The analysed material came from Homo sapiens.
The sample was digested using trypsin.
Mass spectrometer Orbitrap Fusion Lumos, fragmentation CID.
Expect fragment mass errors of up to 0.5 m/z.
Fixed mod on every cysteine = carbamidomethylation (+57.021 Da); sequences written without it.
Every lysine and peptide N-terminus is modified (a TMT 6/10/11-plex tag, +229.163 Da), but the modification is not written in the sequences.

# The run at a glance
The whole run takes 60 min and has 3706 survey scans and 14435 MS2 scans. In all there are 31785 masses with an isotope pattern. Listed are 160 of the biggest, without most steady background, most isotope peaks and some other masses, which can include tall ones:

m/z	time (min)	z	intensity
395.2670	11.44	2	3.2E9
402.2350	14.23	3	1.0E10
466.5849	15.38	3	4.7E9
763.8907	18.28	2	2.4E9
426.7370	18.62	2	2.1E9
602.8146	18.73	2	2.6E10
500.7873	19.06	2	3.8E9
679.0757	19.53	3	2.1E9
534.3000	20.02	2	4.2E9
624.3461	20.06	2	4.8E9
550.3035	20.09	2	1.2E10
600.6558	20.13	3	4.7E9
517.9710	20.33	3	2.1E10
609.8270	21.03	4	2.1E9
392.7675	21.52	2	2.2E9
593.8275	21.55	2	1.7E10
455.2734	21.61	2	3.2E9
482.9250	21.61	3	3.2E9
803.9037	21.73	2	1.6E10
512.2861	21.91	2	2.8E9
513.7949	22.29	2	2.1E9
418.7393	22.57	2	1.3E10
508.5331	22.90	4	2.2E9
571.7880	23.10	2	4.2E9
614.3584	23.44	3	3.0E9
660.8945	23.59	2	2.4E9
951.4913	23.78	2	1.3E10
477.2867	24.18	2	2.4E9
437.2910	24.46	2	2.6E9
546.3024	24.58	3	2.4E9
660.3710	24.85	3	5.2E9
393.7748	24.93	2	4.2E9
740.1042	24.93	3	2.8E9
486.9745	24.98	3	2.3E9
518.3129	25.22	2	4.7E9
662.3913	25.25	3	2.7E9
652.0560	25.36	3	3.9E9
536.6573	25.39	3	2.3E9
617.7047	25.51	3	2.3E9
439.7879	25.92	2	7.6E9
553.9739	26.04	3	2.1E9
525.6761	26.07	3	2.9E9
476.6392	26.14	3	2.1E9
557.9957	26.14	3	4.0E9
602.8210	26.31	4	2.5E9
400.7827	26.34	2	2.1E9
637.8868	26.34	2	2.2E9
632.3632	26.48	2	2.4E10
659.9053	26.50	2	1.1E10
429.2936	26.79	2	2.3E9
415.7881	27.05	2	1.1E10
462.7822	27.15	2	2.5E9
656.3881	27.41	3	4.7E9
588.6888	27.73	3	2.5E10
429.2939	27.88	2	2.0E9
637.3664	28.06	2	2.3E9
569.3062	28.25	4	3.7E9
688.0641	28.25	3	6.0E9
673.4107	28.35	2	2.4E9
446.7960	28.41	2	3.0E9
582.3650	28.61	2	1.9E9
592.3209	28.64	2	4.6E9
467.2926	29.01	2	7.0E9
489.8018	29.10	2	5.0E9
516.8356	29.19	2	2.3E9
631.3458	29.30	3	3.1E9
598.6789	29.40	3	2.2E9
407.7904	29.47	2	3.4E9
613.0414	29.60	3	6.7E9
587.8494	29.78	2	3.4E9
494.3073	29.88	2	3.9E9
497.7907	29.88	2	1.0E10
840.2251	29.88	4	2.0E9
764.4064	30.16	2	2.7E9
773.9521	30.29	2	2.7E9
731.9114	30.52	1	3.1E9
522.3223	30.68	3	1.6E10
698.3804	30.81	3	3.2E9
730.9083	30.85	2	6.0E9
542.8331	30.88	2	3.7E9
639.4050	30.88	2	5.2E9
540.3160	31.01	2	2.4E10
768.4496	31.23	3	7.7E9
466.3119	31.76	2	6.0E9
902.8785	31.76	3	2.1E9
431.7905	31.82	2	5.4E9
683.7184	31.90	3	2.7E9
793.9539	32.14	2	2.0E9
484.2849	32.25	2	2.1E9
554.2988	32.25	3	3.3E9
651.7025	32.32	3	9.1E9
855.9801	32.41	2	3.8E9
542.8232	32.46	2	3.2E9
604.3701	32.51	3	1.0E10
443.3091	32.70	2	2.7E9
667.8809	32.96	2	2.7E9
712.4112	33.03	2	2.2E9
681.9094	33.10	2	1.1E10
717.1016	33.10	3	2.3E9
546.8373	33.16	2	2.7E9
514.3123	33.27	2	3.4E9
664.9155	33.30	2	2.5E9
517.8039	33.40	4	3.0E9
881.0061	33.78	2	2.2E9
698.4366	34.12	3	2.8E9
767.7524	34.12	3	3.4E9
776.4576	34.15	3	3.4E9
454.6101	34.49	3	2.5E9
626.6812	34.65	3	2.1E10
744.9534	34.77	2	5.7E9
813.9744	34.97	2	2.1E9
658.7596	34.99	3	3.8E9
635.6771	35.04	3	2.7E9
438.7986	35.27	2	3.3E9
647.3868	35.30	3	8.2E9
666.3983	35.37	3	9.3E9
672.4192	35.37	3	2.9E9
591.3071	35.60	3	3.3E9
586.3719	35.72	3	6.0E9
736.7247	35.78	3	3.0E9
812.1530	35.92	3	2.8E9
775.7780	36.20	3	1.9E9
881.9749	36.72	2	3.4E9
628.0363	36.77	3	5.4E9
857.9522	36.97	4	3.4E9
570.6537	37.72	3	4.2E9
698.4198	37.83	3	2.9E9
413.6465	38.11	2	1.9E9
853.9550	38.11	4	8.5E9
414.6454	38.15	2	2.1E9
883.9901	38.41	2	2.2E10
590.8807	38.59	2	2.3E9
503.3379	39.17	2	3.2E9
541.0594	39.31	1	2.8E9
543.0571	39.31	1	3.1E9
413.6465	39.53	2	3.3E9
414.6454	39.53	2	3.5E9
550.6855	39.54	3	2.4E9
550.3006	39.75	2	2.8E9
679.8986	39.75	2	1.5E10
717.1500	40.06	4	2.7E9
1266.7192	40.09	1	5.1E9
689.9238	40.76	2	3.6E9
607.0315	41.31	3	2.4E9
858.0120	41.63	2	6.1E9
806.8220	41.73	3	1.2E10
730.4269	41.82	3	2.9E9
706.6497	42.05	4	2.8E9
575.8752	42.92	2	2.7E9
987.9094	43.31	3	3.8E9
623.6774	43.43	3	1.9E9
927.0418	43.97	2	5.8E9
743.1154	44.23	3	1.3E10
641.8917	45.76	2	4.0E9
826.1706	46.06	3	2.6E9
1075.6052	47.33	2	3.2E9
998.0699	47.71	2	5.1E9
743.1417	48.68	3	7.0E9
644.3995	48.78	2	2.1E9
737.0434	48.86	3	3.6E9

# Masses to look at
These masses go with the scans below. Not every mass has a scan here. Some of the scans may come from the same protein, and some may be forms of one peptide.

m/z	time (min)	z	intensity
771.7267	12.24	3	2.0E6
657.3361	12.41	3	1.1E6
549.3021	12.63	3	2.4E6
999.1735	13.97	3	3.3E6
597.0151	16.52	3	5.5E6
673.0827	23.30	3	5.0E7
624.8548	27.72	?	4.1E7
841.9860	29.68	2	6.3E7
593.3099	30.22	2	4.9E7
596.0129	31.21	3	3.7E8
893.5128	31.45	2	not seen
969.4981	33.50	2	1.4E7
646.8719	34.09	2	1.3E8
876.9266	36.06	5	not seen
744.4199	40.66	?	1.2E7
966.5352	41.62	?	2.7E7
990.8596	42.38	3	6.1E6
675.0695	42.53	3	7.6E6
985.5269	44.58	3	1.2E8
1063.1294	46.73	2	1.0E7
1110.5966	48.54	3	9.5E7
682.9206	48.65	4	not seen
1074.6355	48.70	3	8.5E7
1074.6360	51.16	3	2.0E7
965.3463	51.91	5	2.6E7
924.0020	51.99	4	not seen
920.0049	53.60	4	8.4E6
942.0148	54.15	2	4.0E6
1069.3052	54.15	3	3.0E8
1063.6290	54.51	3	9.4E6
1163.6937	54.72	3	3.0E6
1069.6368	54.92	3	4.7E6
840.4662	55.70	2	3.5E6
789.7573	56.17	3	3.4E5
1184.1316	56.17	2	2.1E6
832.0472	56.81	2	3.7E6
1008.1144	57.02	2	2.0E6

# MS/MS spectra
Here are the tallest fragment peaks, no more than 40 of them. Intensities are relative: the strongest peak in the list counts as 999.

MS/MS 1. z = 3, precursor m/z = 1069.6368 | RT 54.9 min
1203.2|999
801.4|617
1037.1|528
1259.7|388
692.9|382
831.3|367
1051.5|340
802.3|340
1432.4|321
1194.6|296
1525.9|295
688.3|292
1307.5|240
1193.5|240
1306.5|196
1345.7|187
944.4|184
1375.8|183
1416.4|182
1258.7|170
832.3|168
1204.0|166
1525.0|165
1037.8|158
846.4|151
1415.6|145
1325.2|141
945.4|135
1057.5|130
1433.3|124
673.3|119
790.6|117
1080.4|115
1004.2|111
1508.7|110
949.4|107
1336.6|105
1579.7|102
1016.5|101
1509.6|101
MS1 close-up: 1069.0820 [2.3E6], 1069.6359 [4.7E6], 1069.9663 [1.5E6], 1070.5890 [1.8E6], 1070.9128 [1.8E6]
Ranking:
#1 IITMLPTSINAIEAYSGANGILKK with an M+1 precursor (confidence 99%)
From: 3-hydroxyisobutyrate dehydrogenase, mitochondrial (HIBADH, P31937)
Assignments:
y(9)^2	673.3
b(4)	688.3
b(11)^2	692.9
y(11)^2	790.6
b(5)	801.4
b(5)+i	802.3
y(3)	846.4
y(15)^2	1004.2
y(5)	1016.5
y(16)-18^2	1051.5
y(19)^2	1203.2
y(8)	1258.7
y(20)^2	1259.7
y(21)^2	1325.2
y(9)	1345.7
y(22)^2	1375.8
b(23)^2	1415.6
y(23)^2	1432.4
y(10)	1508.7
y(10)+i	1509.6
y(11)	1579.7

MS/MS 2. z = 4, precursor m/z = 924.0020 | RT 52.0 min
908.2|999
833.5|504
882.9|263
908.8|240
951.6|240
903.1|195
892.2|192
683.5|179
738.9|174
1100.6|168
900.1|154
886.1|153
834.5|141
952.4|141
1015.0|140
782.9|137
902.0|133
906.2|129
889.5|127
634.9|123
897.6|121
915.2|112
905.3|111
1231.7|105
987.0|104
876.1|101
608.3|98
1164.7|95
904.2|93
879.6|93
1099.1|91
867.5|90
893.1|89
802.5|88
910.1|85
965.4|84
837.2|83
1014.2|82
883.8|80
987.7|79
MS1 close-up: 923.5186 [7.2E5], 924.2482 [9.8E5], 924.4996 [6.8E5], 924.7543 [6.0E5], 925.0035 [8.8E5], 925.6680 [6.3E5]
Ranking:
#1 APSAEVEM(+15.99)TAYVILAHVTAQPAPNPEDLKR (confidence 90%)
From: Alpha-2-macroglobulin (A2M, Q7SIH1, Bos taurus), a common contaminant
Assignments:
y(15)^3 or y(9)^2	634.9
y(10)^2	683.5
y(13)^2	833.5
y(5)	889.5
y(15)^2	951.6
b(16)^2	965.4
y(16)^2	987.0
y(7) or b(19)^2	1100.6
b(20)^2	1164.7

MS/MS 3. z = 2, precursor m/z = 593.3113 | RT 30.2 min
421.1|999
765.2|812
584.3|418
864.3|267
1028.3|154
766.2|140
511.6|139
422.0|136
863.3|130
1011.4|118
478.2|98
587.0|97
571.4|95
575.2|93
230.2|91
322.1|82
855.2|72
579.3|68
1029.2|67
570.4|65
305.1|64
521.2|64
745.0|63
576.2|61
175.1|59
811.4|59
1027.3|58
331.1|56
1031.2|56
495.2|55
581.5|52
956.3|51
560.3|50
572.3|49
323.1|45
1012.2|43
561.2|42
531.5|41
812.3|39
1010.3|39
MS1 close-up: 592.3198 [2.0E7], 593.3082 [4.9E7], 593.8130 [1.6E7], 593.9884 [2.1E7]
Ranking:
#1 TFDGDVFR (confidence 70%)
From: Mucin-5B (MUC5B, Q9HC84) (or a close relative), if the peptide is right
Assignments:
y(1)	175.1
y(2)-17	305.1
y(2)	322.1
b(1)	331.1
y(3)	421.1
y(3)+i	422.0
b(2)	478.2
b(3)-18 or y(5)-18	575.2
prec-18^2	584.3
b(5)	765.2
b(5)+i	766.2
y(7)	855.2
b(6)	864.3
b(7)	1011.4
b(7)+i	1012.2

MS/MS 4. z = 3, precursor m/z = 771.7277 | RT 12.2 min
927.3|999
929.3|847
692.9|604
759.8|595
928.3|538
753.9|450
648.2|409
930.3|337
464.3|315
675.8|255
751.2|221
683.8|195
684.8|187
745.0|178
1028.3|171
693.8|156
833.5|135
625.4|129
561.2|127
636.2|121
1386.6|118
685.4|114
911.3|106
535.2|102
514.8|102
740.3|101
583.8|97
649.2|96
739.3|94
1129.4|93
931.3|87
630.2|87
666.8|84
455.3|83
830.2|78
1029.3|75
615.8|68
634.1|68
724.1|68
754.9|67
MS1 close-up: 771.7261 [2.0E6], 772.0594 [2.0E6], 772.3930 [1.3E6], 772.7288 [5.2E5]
Ranking:
#1 TTESPPSPGTTTPGHTTATSR (confidence 99%)
From: Mucin-5B (MUC5B, Q9HC84)
Assignments:
y(9)^2	464.3
y(10)^2	514.8
y(5)	535.2
b(3)	561.2
b(10)-18^2	583.8
y(12)^2	615.8
b(4)-18	630.2
b(11)-18^2	634.1
y(6)	636.2
b(4)	648.2
b(4)+i	649.2
y(14)-18^2	683.8
y(14)^2	692.9
y(8)	830.2
y(17)^2	833.5
b(7)-18	911.3
y(9)	927.3
y(9)+i	928.3
b(7)	929.3
b(7)+i	930.3
y(10)	1028.3
y(10)+i	1029.3
y(11)	1129.4
b(12)	1386.6

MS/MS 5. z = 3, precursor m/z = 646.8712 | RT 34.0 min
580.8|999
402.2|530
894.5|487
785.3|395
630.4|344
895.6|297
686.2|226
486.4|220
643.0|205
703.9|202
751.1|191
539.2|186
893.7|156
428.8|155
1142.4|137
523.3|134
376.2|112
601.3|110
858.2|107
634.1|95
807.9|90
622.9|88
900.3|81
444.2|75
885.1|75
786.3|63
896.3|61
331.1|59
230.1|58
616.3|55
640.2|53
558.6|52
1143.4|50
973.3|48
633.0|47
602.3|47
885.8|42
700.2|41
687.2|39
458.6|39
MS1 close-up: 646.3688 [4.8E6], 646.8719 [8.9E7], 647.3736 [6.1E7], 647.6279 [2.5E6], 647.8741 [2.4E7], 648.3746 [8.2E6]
Ranking: unassigned

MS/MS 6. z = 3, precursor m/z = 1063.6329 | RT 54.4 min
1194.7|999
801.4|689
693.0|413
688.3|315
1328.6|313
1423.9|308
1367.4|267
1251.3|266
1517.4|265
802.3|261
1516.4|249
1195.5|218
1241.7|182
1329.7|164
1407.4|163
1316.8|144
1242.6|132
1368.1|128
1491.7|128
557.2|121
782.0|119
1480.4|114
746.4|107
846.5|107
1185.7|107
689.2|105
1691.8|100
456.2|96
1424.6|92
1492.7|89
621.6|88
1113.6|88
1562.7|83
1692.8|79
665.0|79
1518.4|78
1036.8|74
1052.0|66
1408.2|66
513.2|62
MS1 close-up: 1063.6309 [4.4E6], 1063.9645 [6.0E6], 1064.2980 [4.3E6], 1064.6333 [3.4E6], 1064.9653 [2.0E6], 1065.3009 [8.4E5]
Ranking:
#1 IITMLPTSINAIEAYSGAN(-17.03)GILKK (confidence 70%)
From: 3-hydroxyisobutyrate dehydrogenase, mitochondrial (HIBADH, P31937), if the peptide is right
Assignments:
b(2)	456.2
b(3)	557.2
y(8)^2	621.6
y(9)^2	665.0
b(4)	688.3
b(4)+i	689.2
b(11)^2	693.0
y(10)^2	746.4
y(11)^2	782.0
b(5)	801.4
b(5)+i	802.3
y(3)	846.5
y(16)^2	1052.0
y(6)	1113.6
y(19)-18^2	1185.7
y(19)^2	1194.7
y(8)	1241.7
y(8)+i	1242.6
y(20)^2	1251.3
y(21)^2	1316.8
y(9)	1328.6
y(9)+i	1329.7
y(22)^2	1367.4
b(23)^2	1407.4
y(23)^2	1423.9
y(10)	1491.7
y(10)+i	1492.7
y(11)	1562.7
y(12)	1691.8
y(12)+i	1692.8

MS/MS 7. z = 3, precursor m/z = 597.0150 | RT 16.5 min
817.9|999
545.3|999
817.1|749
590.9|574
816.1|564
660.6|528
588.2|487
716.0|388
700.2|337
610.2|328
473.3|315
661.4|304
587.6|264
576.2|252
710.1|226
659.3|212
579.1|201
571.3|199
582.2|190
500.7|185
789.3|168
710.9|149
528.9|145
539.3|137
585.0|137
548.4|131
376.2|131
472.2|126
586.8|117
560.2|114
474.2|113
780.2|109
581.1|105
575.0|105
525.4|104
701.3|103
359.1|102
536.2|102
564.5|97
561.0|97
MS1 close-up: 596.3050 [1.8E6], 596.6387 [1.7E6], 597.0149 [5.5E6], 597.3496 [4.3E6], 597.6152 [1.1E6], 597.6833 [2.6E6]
Ranking:
#1 EIVESGRGTASPK (confidence 98%)
From: Huntingtin-interacting protein 1 (HIP1, O00291)
Assignments:
b(1)	359.1
y(1)	376.2
b(2)	472.2
y(2)	473.3
y(2)+i	474.2
b(7)^2	500.7
y(9)^2	545.3
y(3)	560.2
b(3)	571.3
prec-18^3	590.9
y(10)^2	610.2
y(11)^2 or b(11)^2	659.3
b(4)	700.2
b(4)+i	701.3
y(12)^2	716.0
y(6)	789.3

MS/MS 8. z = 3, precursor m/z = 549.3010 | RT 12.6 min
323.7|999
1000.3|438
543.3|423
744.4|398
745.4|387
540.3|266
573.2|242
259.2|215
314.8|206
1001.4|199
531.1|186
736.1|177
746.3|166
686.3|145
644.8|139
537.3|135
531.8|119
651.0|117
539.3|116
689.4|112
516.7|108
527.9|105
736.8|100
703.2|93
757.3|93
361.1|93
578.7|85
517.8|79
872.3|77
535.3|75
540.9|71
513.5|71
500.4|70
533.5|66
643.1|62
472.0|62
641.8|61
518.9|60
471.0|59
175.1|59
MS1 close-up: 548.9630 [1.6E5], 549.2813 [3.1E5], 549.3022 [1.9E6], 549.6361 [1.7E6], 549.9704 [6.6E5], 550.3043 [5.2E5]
Ranking:
#1 QSQLAQDERVSR (confidence 99%)
From: Ubiquitin conjugation factor E4 B (UBE4B, O95155)
Assignments:
y(1)	175.1
y(4)^2	259.2
y(5)^2	323.7
y(3)	361.1
y(9)^2	537.3
prec-18^3	543.3
b(3)	573.2
b(9)^2	643.1
y(11)^2	644.8
b(4)	686.3
b(11)^2	736.1
b(5)	757.3
y(7)-17	872.3
b(7)	1000.3
b(7)+i	1001.4

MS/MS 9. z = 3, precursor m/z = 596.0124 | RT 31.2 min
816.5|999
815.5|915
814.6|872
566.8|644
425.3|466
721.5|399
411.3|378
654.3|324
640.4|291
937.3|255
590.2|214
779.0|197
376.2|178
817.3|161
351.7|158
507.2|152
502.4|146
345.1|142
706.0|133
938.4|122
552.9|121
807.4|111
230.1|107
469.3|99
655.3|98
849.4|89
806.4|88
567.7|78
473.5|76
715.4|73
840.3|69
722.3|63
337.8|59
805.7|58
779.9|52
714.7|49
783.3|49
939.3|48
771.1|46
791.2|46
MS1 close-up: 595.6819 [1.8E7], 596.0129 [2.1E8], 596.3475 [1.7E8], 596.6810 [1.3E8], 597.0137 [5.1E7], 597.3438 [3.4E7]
Ranking:
#1 DKFPGEFMK (confidence 99%)
From: FACT complex subunit SPT16 (SUPT16H, Q9Y5B9)
Assignments:
b(1)	345.1
b(2)^2	351.7
y(1)	376.2
b(3)^2	425.3
y(6)^2	469.3
b(5)^2	502.4
y(2)	507.2
b(6)^2	566.8
prec-18^3	590.2
b(7)^2	640.4
y(3)	654.3
y(3)+i	655.3
b(8)^2	706.0
y(8)^2	721.5
y(4)	783.3
y(5)	840.3
b(3)	849.4
y(6)	937.3
y(6)+i	938.4

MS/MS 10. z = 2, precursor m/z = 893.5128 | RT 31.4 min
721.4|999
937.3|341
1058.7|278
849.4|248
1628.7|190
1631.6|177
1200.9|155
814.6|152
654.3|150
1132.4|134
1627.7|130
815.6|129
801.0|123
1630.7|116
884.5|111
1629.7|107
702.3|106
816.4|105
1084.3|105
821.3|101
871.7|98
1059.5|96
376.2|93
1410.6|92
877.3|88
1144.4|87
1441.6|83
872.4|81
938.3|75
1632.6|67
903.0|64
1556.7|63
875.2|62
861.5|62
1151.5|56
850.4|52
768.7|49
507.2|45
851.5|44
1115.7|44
Same neutral mass as scan 9, in a different charge state and at about the same time. Shared peaks include that scan's b(3), y(1), y(2), y(3), y(6) and y(8)^2.
Ranking:
#1 DKFPGEFMK (confidence 99%)
From: FACT complex subunit SPT16 (SUPT16H, Q9Y5B9)
Assignments:
y(1)	376.2
y(2)	507.2
y(3)	654.3
b(2)	702.3
y(8)^2	721.4
a(3)	821.3
b(3)	849.4
b(3)+i	850.4
prec-18^2	884.5
y(6)	937.3
y(6)+i	938.3
y(7)	1084.3
b(6)	1132.4
b(8)	1410.6
y(8)	1441.6

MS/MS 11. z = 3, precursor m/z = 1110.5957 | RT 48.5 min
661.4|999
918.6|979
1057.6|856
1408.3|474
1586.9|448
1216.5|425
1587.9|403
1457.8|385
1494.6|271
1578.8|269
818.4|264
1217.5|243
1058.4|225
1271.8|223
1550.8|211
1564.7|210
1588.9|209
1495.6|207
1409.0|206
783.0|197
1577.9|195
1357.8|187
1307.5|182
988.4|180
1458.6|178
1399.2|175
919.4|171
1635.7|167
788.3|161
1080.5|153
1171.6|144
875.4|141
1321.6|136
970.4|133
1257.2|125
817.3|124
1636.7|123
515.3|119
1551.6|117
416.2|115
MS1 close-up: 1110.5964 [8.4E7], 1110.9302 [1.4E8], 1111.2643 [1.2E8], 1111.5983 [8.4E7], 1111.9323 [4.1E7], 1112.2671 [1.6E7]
Ranking:
#1 WVTTASLLDYDTVAGADKFGNICVVR (confidence 99%)
From: Splicing factor 3B subunit 3 (SF3B3, Q15393)
Assignments:
b(1)	416.2
b(2)	515.3
y(9)^2	661.4
y(12)^2	783.0
b(5)	788.3
y(7)	817.3
y(13)^2	818.4
b(6)	875.4
y(15)^2	918.6
b(7)-18	970.4
b(7)	988.4
y(17)^2	1057.6
y(19)^2	1171.6
b(9)	1216.5
b(9)+i	1217.5
b(19)^2	1257.2
y(21)^2	1271.8
y(22)^2	1307.5
y(9)	1321.6
y(23)^2	1357.8
b(22)^2 or y(24)-18^2	1399.2
y(24)^2	1408.3
y(25)^2	1457.8
b(11)	1494.6
b(11)+i	1495.6
y(12)	1564.7
y(13)	1635.7
y(13)+i	1636.7

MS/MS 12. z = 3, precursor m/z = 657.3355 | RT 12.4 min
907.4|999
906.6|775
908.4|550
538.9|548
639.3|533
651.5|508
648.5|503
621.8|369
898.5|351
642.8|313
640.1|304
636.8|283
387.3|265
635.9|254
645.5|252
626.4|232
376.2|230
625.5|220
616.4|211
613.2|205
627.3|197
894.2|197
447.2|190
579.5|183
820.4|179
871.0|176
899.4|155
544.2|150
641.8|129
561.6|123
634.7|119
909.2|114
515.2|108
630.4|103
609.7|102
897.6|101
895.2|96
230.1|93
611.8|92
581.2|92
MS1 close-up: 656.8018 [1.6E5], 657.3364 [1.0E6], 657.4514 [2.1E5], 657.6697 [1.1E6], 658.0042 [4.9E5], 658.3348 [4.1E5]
Ranking:
#1 TNCCESSEQIKR (confidence 90%)
From: Small subunit processome component 20 homolog (UTP20, O75691)
Assignments:
y(4)^2	387.3
y(7)^2	538.9
y(3)	645.5
prec-18^3	651.5
y(11)^2	820.4
b(5)	894.2
b(5)+i	895.2
b(11)^2	898.5

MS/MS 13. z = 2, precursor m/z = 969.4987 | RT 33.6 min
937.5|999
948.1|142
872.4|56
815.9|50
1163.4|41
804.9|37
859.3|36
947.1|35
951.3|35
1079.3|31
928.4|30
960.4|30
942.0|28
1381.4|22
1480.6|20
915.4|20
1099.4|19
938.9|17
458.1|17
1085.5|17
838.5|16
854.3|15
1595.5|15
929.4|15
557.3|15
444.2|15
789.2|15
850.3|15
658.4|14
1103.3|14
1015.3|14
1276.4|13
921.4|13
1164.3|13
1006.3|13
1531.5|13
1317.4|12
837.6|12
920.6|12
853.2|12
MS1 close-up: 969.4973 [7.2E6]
Ranking:
#1 LTITSNPEM(+15.99)TFPGER (confidence 90%)
From: Protein unc-45 homolog A (UNC45A, Q9H3U1)
Assignments:
y(4)	458.1
b(6)	859.3
a(7)	928.4
prec-18^2	960.4
y(9)	1079.3
b(8)	1085.5
y(12)	1381.4
b(11)	1480.6

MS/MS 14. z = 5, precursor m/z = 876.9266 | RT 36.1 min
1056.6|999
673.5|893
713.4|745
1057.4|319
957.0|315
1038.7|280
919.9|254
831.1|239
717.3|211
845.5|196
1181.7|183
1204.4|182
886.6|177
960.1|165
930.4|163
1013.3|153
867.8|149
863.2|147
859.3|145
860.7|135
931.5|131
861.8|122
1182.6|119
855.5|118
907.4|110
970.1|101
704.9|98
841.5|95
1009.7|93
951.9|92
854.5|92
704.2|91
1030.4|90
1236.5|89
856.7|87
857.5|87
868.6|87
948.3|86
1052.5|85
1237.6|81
Ranking:
#1 TTVLVKNEESLVFVQTDKPIYKPEQTVK with an M+1 precursor (confidence 90%)
From: Alpha-2-macroglobulin (A2M, Q7SIH1, Bos taurus), a common contaminant
Assignments:
b(12)^2	886.6
y(6)	930.4
b(13)^2	960.1
b(14)^2 or y(11)^2	1009.7
b(17)^2 or y(14)^2	1181.7

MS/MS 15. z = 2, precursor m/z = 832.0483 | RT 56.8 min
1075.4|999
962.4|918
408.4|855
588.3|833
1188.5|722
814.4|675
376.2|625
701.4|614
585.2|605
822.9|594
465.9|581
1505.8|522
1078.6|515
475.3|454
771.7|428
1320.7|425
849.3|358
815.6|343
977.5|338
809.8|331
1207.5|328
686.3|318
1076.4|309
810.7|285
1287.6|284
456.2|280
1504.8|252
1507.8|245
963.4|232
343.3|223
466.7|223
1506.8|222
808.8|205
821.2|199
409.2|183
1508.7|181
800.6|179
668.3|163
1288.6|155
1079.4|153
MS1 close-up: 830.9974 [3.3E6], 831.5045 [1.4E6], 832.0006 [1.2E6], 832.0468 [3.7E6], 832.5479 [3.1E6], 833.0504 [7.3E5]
Ranking:
#1 LLETYLILVK (confidence 99%)
From: Small subunit processome component 20 homolog (UTP20, O75691)
Assignments:
b(1)	343.3
y(1)	376.2
b(2)	456.2
y(2)	475.3
b(3)	585.2
y(3)	588.3
b(4)-18	668.3
b(4)	686.3
y(4)	701.4
y(5)	814.4
y(5)+i	815.6
prec-18^2	822.9
b(5)	849.3
b(6)	962.4
b(6)+i	963.4
y(6)	977.5
b(7)	1075.4
b(7)+i	1076.4
y(7)	1078.6
y(7)+i	1079.4
b(8)	1188.5
y(8)	1207.5
b(9)	1287.6
b(9)+i	1288.6
y(9)	1320.7

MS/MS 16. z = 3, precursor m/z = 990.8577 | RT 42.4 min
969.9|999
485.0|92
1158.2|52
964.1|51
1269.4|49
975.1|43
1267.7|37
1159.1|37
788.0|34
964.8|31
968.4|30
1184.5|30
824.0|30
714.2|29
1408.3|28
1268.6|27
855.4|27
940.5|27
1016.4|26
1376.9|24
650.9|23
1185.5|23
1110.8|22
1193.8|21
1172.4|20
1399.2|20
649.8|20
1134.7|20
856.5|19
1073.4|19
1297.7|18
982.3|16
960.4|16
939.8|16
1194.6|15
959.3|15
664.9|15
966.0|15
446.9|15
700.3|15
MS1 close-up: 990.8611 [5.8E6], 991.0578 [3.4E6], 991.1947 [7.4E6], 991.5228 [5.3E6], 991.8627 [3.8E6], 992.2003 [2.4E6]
Ranking:
#1 M(+15.99)VQQCCTYVEEITDLPIKLR (confidence 90%)
From: 26S proteasome non-ATPase regulatory subunit 12 (PSMD12, O00232)
Assignments:
y(6)^2	485.0
y(5)	855.4
y(5)+i	856.5
y(6)	968.4
y(8)	1184.5
y(8)+i	1185.5

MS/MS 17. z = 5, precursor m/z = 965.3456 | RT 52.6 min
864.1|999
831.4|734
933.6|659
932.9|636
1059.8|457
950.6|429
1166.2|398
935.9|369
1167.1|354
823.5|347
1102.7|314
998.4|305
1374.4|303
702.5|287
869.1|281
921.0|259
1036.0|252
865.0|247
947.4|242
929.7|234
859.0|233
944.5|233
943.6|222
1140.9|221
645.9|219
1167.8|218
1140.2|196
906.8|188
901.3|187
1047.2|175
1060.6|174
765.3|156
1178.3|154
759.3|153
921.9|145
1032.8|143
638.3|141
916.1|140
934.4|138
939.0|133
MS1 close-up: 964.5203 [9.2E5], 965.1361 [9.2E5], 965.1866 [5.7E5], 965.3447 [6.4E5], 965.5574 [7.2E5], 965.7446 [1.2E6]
Ranking: unassigned

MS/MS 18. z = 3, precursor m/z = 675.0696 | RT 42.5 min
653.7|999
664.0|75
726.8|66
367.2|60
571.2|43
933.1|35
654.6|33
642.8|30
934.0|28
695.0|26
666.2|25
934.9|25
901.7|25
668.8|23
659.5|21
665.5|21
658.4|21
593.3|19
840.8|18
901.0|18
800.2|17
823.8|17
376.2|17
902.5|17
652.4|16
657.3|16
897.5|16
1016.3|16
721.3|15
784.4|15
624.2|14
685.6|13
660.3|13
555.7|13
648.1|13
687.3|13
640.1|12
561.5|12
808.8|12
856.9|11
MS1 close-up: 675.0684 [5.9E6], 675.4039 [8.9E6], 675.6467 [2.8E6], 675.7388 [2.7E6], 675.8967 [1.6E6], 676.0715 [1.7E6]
Ranking:
#1 LIDWSALM(+15.99)DKK (confidence 90%)
From: Serine/threonine-protein kinase N2 (PKN2, Q16513)
Assignments:
y(2)^2	367.2
b(3)	571.2
y(8)^2	726.8

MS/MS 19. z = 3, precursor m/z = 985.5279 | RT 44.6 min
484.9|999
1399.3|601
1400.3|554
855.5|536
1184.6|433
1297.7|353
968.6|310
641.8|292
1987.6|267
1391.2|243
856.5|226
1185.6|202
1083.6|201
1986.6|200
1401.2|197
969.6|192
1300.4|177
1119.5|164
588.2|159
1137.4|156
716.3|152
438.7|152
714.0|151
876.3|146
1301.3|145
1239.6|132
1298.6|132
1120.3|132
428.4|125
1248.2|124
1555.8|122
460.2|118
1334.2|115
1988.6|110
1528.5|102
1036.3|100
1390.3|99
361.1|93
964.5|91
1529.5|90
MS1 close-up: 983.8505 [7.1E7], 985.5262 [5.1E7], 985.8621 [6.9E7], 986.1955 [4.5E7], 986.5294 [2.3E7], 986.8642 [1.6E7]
Compared with scan 16, the neutral mass is about 15.99 Da lighter. Shared peaks include scan 16's y(5), y(6), y(6)^2 and y(8).
Ranking:
#1 MVQQCCTYVEEITDLPIKLR (confidence 99%)
From: 26S proteasome non-ATPase regulatory subunit 12 (PSMD12, O00232)
Assignments:
b(1)	361.1
y(5)^2	428.4
b(5)^2	438.7
b(2)	460.2
y(6)^2	484.9
b(3)	588.2
y(10)^2	714.0
b(4)	716.3
y(5)	855.5
y(5)+i	856.5
b(5)	876.3
y(6)	968.6
y(6)+i	969.6
b(6)	1036.3
y(7)	1083.6
b(7)	1137.4
y(8)	1184.6
y(8)+i	1185.6
y(18)-17^2 or y(18)-18^2	1239.6
y(18)^2	1248.2
y(9)	1297.7
y(9)+i	1298.6
b(8)	1300.4
b(8)+i	1301.3
b(18)^2	1334.2
b(19)^2	1391.2
b(10)	1528.5
b(10)+i	1529.5
y(11)	1555.8
b(14)	1986.6
b(14)+i	1987.6

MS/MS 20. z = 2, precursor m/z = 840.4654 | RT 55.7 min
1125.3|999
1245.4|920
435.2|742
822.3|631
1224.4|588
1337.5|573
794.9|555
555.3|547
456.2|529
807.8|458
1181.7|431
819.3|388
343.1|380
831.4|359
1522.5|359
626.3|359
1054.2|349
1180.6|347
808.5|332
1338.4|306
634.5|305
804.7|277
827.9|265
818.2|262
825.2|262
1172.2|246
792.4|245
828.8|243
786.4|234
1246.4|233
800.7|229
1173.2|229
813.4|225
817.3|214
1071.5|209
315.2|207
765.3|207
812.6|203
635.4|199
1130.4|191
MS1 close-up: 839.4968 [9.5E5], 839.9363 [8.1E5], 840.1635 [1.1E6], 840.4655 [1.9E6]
Ranking:
#1 LLVACCLADIFR (confidence 99%)
From: Sister chromatid cohesion protein PDS5 homolog A (PDS5A, Q29RF7) (or a close relative)
Assignments:
a(1)	315.2
b(1)	343.1
y(3)	435.2
b(2)	456.2
b(3)	555.3
b(4)	626.3
b(5)	786.4
prec-18^2	831.4
y(8)	1054.2
y(9)	1125.3
b(8)	1130.4
y(10)	1224.4
b(9)	1245.4
b(9)+i	1246.4
y(11)	1337.5
y(11)+i	1338.4

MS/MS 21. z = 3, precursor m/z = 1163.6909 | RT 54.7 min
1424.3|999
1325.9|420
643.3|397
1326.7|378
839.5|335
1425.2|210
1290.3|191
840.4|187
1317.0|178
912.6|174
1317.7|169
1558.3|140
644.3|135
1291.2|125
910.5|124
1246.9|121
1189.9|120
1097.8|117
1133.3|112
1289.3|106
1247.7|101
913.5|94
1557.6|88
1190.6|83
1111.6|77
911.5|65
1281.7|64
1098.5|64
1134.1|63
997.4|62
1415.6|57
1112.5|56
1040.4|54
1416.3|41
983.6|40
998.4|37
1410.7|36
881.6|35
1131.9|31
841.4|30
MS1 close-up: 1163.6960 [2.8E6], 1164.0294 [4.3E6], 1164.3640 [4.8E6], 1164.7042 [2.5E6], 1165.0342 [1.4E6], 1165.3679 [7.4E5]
Ranking:
#1 VKIIPPQPMEGLGFLDALNSAPVPGIK (confidence 90%)
From: Serine/threonine-protein phosphatase 1 regulatory subunit 10 (PPP1R10, Q96QC0)
Assignments:
y(4)	643.3
y(4)+i	644.3
y(6)	839.5
y(6)+i	840.4
b(12)^2	881.6
y(7)	910.5
y(7)+i	911.5
b(4)	912.6
b(4)+i	913.5
b(14)^2	983.6
y(8)	997.4
y(8)+i	998.4
b(16)^2	1097.8
y(9)	1111.6
y(9)+i	1112.5
b(17)^2	1133.3
b(18)^2	1189.9
b(19)^2	1246.9
y(23)^2	1289.3
b(20)^2	1290.3
b(21)^2	1325.9
y(12)	1410.7
b(23)^2	1424.3
b(26)^2	1557.6

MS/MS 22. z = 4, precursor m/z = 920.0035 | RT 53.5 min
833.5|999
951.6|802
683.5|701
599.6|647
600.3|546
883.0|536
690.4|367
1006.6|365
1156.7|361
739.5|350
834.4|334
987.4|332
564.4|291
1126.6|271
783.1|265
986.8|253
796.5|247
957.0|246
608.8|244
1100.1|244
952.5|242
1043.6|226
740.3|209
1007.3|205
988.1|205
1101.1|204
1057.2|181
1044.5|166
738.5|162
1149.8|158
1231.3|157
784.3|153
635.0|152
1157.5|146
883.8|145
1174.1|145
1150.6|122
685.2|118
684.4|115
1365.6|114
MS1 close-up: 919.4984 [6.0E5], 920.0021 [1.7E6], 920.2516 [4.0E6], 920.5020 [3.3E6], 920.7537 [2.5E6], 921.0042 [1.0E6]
Compared with scan 2, the neutral mass is about 15.99 Da lighter. The peaks in common include that scan's y(10)^2, y(13)^2, y(15)^2 and y(16)^2. Moved by the same mass, divided by the ion's charge: scan 2's b(16)^2 to 957.0, b(20)^2 to 1156.7.
Ranking:
#1 APSAEVEMTAYVILAHVTAQPAPNPEDLKR (confidence 99%)
From: Alpha-2-macroglobulin (A2M, Q7SIH1, Bos taurus), a common contaminant
Assignments:
y(8)^2	599.6
y(9)^2 or y(15)^3	635.0
y(10)^2	683.5
b(5)	685.2
y(12)^2	783.1
y(13)^2	833.5
y(14)^2	883.0
y(15)^2	951.6
b(16)^2	957.0
y(6)	986.8
y(16)^2	987.4
b(17)^2	1006.6
y(17)^2	1043.6
b(18)^2	1057.2
y(18)^2	1100.1
y(29)^3	1126.6
y(19)^2	1149.8
b(20)^2	1156.7
y(20)^2	1231.3
y(10)	1365.6

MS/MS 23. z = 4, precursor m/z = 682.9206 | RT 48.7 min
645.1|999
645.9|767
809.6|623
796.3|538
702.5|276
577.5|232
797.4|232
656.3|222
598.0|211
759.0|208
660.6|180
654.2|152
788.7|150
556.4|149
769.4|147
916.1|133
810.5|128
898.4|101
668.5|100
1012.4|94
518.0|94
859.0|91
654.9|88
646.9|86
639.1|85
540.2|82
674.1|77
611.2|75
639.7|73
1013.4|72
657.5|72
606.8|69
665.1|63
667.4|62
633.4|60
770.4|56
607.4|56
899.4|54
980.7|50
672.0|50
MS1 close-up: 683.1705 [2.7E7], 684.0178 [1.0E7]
Ranking:
#1 IAELLENVTLIHKPVSLQPR (confidence 99%)
From: Ubiquitin carboxyl-terminal hydrolase 10 (USP10, Q14694)
Assignments:
y(12)^3	540.2
y(8)^2	577.5
b(13)^3	645.1
y(15)^3 or b(10)-18^2	654.2
b(4)	656.3
b(4)+i	657.5
y(10)^2	702.5
y(11)^2	759.0
b(5)	769.4
b(5)+i	770.4
b(12)^2	788.7
y(7)	796.3
y(7)+i	797.4
y(12)^2	809.6
y(13)^2	859.0
b(6)	898.4
b(6)+i	899.4
y(14)^2	916.1
y(15)^2	980.7
b(7)	1012.4
b(7)+i	1013.4

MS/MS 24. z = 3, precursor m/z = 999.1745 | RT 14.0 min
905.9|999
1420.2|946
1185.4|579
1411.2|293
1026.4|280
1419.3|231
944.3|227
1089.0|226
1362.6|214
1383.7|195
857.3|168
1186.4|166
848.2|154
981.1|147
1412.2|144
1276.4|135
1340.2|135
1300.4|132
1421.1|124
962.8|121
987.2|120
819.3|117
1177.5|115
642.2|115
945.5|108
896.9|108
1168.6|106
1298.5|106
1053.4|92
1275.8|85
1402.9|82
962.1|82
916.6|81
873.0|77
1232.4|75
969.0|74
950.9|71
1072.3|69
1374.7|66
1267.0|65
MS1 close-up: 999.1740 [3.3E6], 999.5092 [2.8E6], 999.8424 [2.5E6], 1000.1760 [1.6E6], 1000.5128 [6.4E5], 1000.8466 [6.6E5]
Ranking:
#1 SQSSTVANCSSKDLQSSQGGQQPR (confidence 99%)
From: E3 ubiquitin-protein ligase SH3RF1 (SH3RF1, Q7Z6J0)
Assignments:
y(6)	642.2
b(6)	819.3
b(12)^2	848.2
y(8)	857.3
y(14)^2	873.0
b(13)-18^2	896.9
b(13)^2	905.9
y(15)^2	916.6
y(9)	944.3
y(9)+i	945.5
b(14)^2	962.8
b(8)-17 or y(16)-18^2	987.2
b(15)^2	1026.4
y(17)^2	1053.4
y(10)	1072.3
y(18)^2	1089.0
b(18)-18^2	1168.6
b(18)^2	1177.5
y(11)	1185.4
y(11)+i	1186.4
y(21)^2	1232.4
y(22)-18^2	1267.0
y(22)^2	1276.4
b(21)^2	1298.5
y(12)	1300.4
y(23)^2	1340.2
b(22)^2	1362.6
b(23)^2	1411.2

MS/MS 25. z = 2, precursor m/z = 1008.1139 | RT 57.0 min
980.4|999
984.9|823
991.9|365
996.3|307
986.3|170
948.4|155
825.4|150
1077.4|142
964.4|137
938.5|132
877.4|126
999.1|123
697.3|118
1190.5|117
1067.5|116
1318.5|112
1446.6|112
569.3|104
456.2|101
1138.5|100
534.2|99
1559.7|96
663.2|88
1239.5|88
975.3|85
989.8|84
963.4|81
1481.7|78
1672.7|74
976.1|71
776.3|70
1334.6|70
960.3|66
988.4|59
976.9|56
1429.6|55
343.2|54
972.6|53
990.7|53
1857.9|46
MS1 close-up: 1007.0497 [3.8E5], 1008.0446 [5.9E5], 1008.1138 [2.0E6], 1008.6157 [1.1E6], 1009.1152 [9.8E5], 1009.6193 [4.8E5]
Ranking:
#1 LLLQQLEATLETGK (confidence 99%)
From: N-alpha-acetyltransferase 25, NatB auxiliary subunit (NAA25, Q14CX7)
Assignments:
b(1)	343.2
b(2)	456.2
y(3)	534.2
b(3)	569.3
y(4)	663.2
b(4)	697.3
y(5)	776.3
b(5)	825.4
y(6)	877.4
b(6)	938.5
y(7)	948.4
prec-18^2	999.1
b(7)	1067.5
y(8)	1077.4
b(8)	1138.5
y(9)	1190.5
b(9)	1239.5
y(10)	1318.5
b(10)-18	1334.6
y(11)-17	1429.6
y(11)	1446.6
b(11)	1481.7
y(12)	1559.7
y(13)	1672.7

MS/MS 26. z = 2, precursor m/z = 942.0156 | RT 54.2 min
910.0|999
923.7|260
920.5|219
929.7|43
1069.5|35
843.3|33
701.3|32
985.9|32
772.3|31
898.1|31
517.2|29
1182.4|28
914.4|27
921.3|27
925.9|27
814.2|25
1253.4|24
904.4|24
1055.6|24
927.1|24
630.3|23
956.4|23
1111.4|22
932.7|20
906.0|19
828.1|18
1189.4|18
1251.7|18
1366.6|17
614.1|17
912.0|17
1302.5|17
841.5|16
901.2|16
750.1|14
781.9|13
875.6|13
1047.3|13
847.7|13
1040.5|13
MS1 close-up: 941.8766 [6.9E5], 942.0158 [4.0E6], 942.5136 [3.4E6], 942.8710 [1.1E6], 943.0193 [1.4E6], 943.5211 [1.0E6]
Ranking:
#1 SAELAAALLSIYM(+15.99)ER (confidence 99%)
From: Extended synaptotagmin-1 (ESYT1, Q9BSJ8)
Assignments:
b(3)	517.2
y(4)	614.1
b(4)	630.3
b(5)	701.3
b(6)	772.3
y(6)	814.2
b(7)	843.3
b(8)	956.4
b(9)	1069.5
y(9)	1111.4
y(10)	1182.4
y(11)	1253.4

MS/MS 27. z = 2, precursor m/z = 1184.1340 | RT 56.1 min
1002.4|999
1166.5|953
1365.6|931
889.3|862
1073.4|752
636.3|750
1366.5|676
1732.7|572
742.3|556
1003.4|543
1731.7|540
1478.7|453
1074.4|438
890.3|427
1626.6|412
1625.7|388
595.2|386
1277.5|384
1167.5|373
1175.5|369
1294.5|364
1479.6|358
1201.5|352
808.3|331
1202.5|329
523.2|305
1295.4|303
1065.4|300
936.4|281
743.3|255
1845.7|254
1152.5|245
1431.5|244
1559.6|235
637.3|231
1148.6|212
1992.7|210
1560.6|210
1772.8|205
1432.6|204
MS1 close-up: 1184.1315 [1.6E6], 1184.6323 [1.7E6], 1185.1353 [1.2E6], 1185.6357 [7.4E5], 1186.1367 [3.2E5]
Ranking:
#1 SMFFFLAQTEQGDIFK (confidence 99%)
From: Splicing factor 3B subunit 3 (SF3B3, Q15393)
Assignments:
y(2)	523.2
b(3)	595.2
y(3)	636.3
y(3)+i	637.3
b(4)	742.3
b(4)+i	743.3
y(5)	808.3
b(5)	889.3
b(5)+i	890.3
y(6)	936.4
b(6)	1002.4
b(6)+i	1003.4
y(7)	1065.4
b(7)	1073.4
b(7)+i	1074.4
y(8)	1166.5
y(8)+i	1167.5
b(8)	1201.5
b(8)+i	1202.5
y(9)	1294.5
y(9)+i	1295.4
y(10)	1365.6
y(10)+i	1366.5
b(10)	1431.5
b(10)+i	1432.6
y(11)	1478.7
y(11)+i	1479.6
b(11)	1559.6
b(11)+i	1560.6
y(12)	1625.7
y(12)+i	1626.6
b(13)	1731.7
b(13)+i	1732.7
y(13)	1772.8

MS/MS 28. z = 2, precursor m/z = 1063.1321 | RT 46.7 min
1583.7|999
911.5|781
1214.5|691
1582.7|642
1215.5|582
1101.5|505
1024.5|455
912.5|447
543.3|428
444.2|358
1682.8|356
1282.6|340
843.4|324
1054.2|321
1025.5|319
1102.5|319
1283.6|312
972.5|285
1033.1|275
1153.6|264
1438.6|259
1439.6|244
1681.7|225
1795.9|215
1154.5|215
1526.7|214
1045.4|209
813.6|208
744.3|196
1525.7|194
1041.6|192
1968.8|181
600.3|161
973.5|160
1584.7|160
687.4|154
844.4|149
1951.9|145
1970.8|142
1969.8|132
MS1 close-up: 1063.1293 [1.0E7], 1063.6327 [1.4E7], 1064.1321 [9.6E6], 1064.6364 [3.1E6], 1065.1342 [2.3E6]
Ranking:
#1 TLVGSGVEELPSNILLVR (confidence 99%)
From: E3 ubiquitin-protein ligase SH3RF1 (SH3RF1, Q7Z6J0)
Assignments:
b(2)	444.2
b(3)	543.3
b(4)	600.3
b(5)	687.4
b(6)	744.3
b(7)	843.4
b(7)+i	844.4
y(8)	911.5
y(8)+i	912.5
b(8)	972.5
b(8)+i	973.5
y(9)	1024.5
y(9)+i	1025.5
prec-18^2	1054.2
b(9)	1101.5
b(9)+i	1102.5
y(10)	1153.6
y(10)+i	1154.5
b(10)	1214.5
b(10)+i	1215.5
y(11)	1282.6
y(11)+i	1283.6
y(13)	1438.6
y(13)+i	1439.6
y(14)	1525.7
y(14)+i	1526.7
y(15)	1582.7
y(16)	1681.7

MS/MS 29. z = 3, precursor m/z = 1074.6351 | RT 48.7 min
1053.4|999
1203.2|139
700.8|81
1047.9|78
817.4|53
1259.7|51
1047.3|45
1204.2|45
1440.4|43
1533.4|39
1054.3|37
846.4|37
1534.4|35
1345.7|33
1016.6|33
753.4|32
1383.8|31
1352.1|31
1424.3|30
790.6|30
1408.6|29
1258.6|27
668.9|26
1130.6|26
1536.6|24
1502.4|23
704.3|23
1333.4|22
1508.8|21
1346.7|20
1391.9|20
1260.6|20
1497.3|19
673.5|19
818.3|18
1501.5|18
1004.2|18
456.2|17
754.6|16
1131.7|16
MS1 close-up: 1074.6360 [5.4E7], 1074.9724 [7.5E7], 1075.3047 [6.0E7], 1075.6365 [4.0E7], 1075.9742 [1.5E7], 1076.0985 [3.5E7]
Ranking:
#1 IITM(+15.99)LPTSINAIEAYSGANGILKK (confidence 99%)
From: 3-hydroxyisobutyrate dehydrogenase, mitochondrial (HIBADH, P31937)
Assignments:
b(2)	456.2
b(11)^2	700.8
b(4)	704.3
y(11)^2	790.6
b(5)	817.4
b(5)+i	818.3
y(5)	1016.6
y(6)	1130.6
y(6)+i	1131.7
y(19)^2	1203.2
y(8)	1258.6
y(20)^2	1259.7
y(21)^2	1333.4
y(9)	1345.7
y(9)+i	1346.7
y(22)^2	1383.8
y(23)^2	1440.4
y(10)	1508.8

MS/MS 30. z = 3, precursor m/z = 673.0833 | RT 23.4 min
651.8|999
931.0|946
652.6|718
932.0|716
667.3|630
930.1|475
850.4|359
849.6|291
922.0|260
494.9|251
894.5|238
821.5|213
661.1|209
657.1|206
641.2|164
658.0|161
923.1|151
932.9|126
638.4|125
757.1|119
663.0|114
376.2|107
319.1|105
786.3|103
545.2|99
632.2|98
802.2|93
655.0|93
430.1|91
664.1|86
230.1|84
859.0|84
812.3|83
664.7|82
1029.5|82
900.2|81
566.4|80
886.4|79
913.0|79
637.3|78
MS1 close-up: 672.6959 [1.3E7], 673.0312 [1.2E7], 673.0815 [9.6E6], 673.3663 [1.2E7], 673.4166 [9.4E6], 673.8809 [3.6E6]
Ranking:
#1 AINTQEVAVKEK (confidence 90%)
From: Huntingtin-interacting protein 1 (HIP1, O00291)
Assignments:
y(1)	376.2
y(6)^2	566.4
prec-18^3	667.3
b(10)^2	757.1
b(11)^2	821.5
y(11)^2	859.0
b(6)	886.4

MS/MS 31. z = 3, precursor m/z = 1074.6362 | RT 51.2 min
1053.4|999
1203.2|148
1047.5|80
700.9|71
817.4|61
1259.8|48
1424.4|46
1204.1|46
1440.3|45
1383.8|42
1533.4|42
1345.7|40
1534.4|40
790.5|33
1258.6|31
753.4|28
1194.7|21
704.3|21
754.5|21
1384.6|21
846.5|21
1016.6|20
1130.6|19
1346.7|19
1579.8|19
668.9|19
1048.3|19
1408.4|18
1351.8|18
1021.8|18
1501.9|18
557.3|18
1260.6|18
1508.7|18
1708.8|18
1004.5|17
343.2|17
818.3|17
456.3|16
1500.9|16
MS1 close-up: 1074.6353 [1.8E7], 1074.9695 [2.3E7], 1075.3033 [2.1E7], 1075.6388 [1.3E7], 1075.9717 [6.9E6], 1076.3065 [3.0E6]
Same precursor as scan 29, but 2 min later. Shared peaks include scan 29's y(5), y(8), y(9), y(11)^2, y(19)^2, y(20)^2, y(22)^2 and y(23)^2.
Ranking:
#1 IITM(+15.99)LPTSINAIEAYSGANGILKK (confidence 99%)
From: 3-hydroxyisobutyrate dehydrogenase, mitochondrial (HIBADH, P31937)
Assignments:
b(3)	557.3
b(4)	704.3
y(11)^2	790.5
b(5)	817.4
b(5)+i	818.3
y(3)	846.5
y(5)	1016.6
y(19)^2	1203.2
y(8)	1258.6
y(20)^2	1259.8
y(9)	1345.7
y(9)+i	1346.7
y(22)^2	1383.8
y(23)^2	1440.3
y(11)	1579.8
y(12)	1708.8

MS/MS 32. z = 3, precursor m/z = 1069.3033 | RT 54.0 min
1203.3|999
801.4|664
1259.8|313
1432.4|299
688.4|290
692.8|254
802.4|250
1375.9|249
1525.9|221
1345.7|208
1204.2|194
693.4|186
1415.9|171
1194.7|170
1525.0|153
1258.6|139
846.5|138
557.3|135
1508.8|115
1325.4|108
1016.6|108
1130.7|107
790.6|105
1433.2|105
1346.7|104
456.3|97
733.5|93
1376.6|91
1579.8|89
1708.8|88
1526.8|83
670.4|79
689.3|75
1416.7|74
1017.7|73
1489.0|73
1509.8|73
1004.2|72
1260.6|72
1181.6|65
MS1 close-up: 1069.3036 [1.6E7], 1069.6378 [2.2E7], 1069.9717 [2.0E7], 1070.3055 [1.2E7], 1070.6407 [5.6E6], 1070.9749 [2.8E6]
Compared with scan 29, the neutral mass is about 16.00 Da lighter. Recurring here: scan 29's y(5), y(6), y(8), y(9), y(10), y(11)^2, y(19)^2 and y(20)^2. Shifted by that mass, divided by the ion's charge: scan 29's b(4) to 688.4, b(5) to 801.4, b(11)^2 to 692.8, y(21)^2 to 1325.4, y(22)^2 to 1375.9.
Ranking:
#1 IITMLPTSINAIEAYSGANGILKK (confidence 99%)
From: 3-hydroxyisobutyrate dehydrogenase, mitochondrial (HIBADH, P31937)
Assignments:
b(2)	456.3
b(3)	557.3
b(4)-18	670.4
b(4)	688.4
b(4)+i	689.3
b(11)^2	692.8
y(2)	733.5
y(11)^2	790.6
b(5)	801.4
b(5)+i	802.4
y(3)	846.5
y(15)^2	1004.2
y(5)	1016.6
y(5)+i	1017.7
y(6)	1130.7
b(9)-18	1181.6
y(19)^2	1203.3
y(8)	1258.6
y(20)^2	1259.8
y(21)^2	1325.4
y(9)	1345.7
y(9)+i	1346.7
y(22)^2	1375.9
b(23)^2	1415.9
y(23)^2	1432.4
y(10)	1508.8
y(10)+i	1509.8
y(11)	1579.8
y(12)	1708.8

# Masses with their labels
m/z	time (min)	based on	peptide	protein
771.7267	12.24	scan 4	TTESPPSPGTTTPGHTTATSR	MUC5B
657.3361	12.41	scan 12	TNCCESSEQIKR	UTP20
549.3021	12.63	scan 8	QSQLAQDERVSR	UBE4B
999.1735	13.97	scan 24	SQSSTVANCSSKDLQSSQGGQQPR	SH3RF1
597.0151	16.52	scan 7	EIVESGRGTASPK	HIP1
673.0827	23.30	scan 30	AINTQEVAVKEK	HIP1
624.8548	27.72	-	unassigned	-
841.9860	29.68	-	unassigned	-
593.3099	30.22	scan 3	TFDGDVFR (uncertain)	MUC5B (or a close relative), if the peptide is right
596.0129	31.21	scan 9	DKFPGEFMK	SUPT16H
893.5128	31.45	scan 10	DKFPGEFMK	SUPT16H
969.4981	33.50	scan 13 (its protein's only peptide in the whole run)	LTITSNPEM(+15.99)TFPGER	UNC45A (rests on one peptide)
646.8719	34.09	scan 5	unassigned	-
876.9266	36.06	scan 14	TTVLVKNEESLVFVQTDKPIYKPEQTVK with an M+1 precursor	A2M of Bos taurus, a contaminant
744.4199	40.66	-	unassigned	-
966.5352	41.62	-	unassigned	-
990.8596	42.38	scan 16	M(+15.99)VQQCCTYVEEITDLPIKLR	PSMD12
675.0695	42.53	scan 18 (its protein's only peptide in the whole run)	LIDWSALM(+15.99)DKK	PKN2 (rests on one peptide)
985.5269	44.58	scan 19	MVQQCCTYVEEITDLPIKLR	PSMD12
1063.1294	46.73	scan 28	TLVGSGVEELPSNILLVR	SH3RF1
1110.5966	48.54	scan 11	WVTTASLLDYDTVAGADKFGNICVVR	SF3B3
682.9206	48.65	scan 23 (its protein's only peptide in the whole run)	IAELLENVTLIHKPVSLQPR	USP10 (rests on one peptide)
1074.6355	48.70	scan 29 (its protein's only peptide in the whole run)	IITM(+15.99)LPTSINAIEAYSGANGILKK	HIBADH (rests on one peptide)
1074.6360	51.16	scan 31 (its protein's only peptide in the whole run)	IITM(+15.99)LPTSINAIEAYSGANGILKK	HIBADH (rests on one peptide)
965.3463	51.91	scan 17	unassigned	-
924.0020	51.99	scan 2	APSAEVEM(+15.99)TAYVILAHVTAQPAPNPEDLKR	A2M of Bos taurus, a contaminant
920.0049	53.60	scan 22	APSAEVEMTAYVILAHVTAQPAPNPEDLKR	A2M of Bos taurus, a contaminant
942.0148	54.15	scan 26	SAELAAALLSIYM(+15.99)ER	ESYT1
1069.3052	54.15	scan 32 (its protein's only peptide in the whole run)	IITMLPTSINAIEAYSGANGILKK	HIBADH (rests on one peptide)
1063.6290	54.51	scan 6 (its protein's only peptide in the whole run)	IITMLPTSINAIEAYSGAN(-17.03)GILKK (uncertain)	HIBADH, if the peptide is right (rests on one peptide)
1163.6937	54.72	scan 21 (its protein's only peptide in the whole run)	VKIIPPQPMEGLGFLDALNSAPVPGIK	PPP1R10 (rests on one peptide)
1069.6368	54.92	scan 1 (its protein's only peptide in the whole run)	IITMLPTSINAIEAYSGANGILKK with an M+1 precursor	HIBADH (rests on one peptide)
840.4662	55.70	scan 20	LLVACCLADIFR	PDS5A (or a close relative)
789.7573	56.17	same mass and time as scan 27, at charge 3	SMFFFLAQTEQGDIFK	SF3B3
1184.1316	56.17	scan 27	SMFFFLAQTEQGDIFK	SF3B3
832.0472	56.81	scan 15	LLETYLILVK	UTP20
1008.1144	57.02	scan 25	LLLQQLEATLETGK	NAA25

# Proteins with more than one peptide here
- Scans 2, 14 and 22: 2 peptides of Alpha-2-macroglobulin (A2M, Q7SIH1, Bos taurus), a common contaminant. These scans cover residues 118-145 and 1238-1267 of its 1510 residues.
- Scans 7 and 30: 2 peptides of Huntingtin-interacting protein 1 (HIP1, O00291). These scans cover residues 47-58 and 847-859 of its 1037 residues.
- Scans 11 and 27: 2 peptides of Splicing factor 3B subunit 3 (SF3B3, Q15393). These scans cover residues 297-312 and 1032-1057 of its 1217 residues.
- Scans 12 and 15: 2 peptides of Small subunit processome component 20 homolog (UTP20, O75691). These scans cover residues 310-331 of its 2785 residues.
- Scans 24 and 28: 2 peptides of E3 ubiquitin-protein ligase SH3RF1 (SH3RF1, Q7Z6J0). These scans cover residues 54-71 and 99-122 of its 888 residues.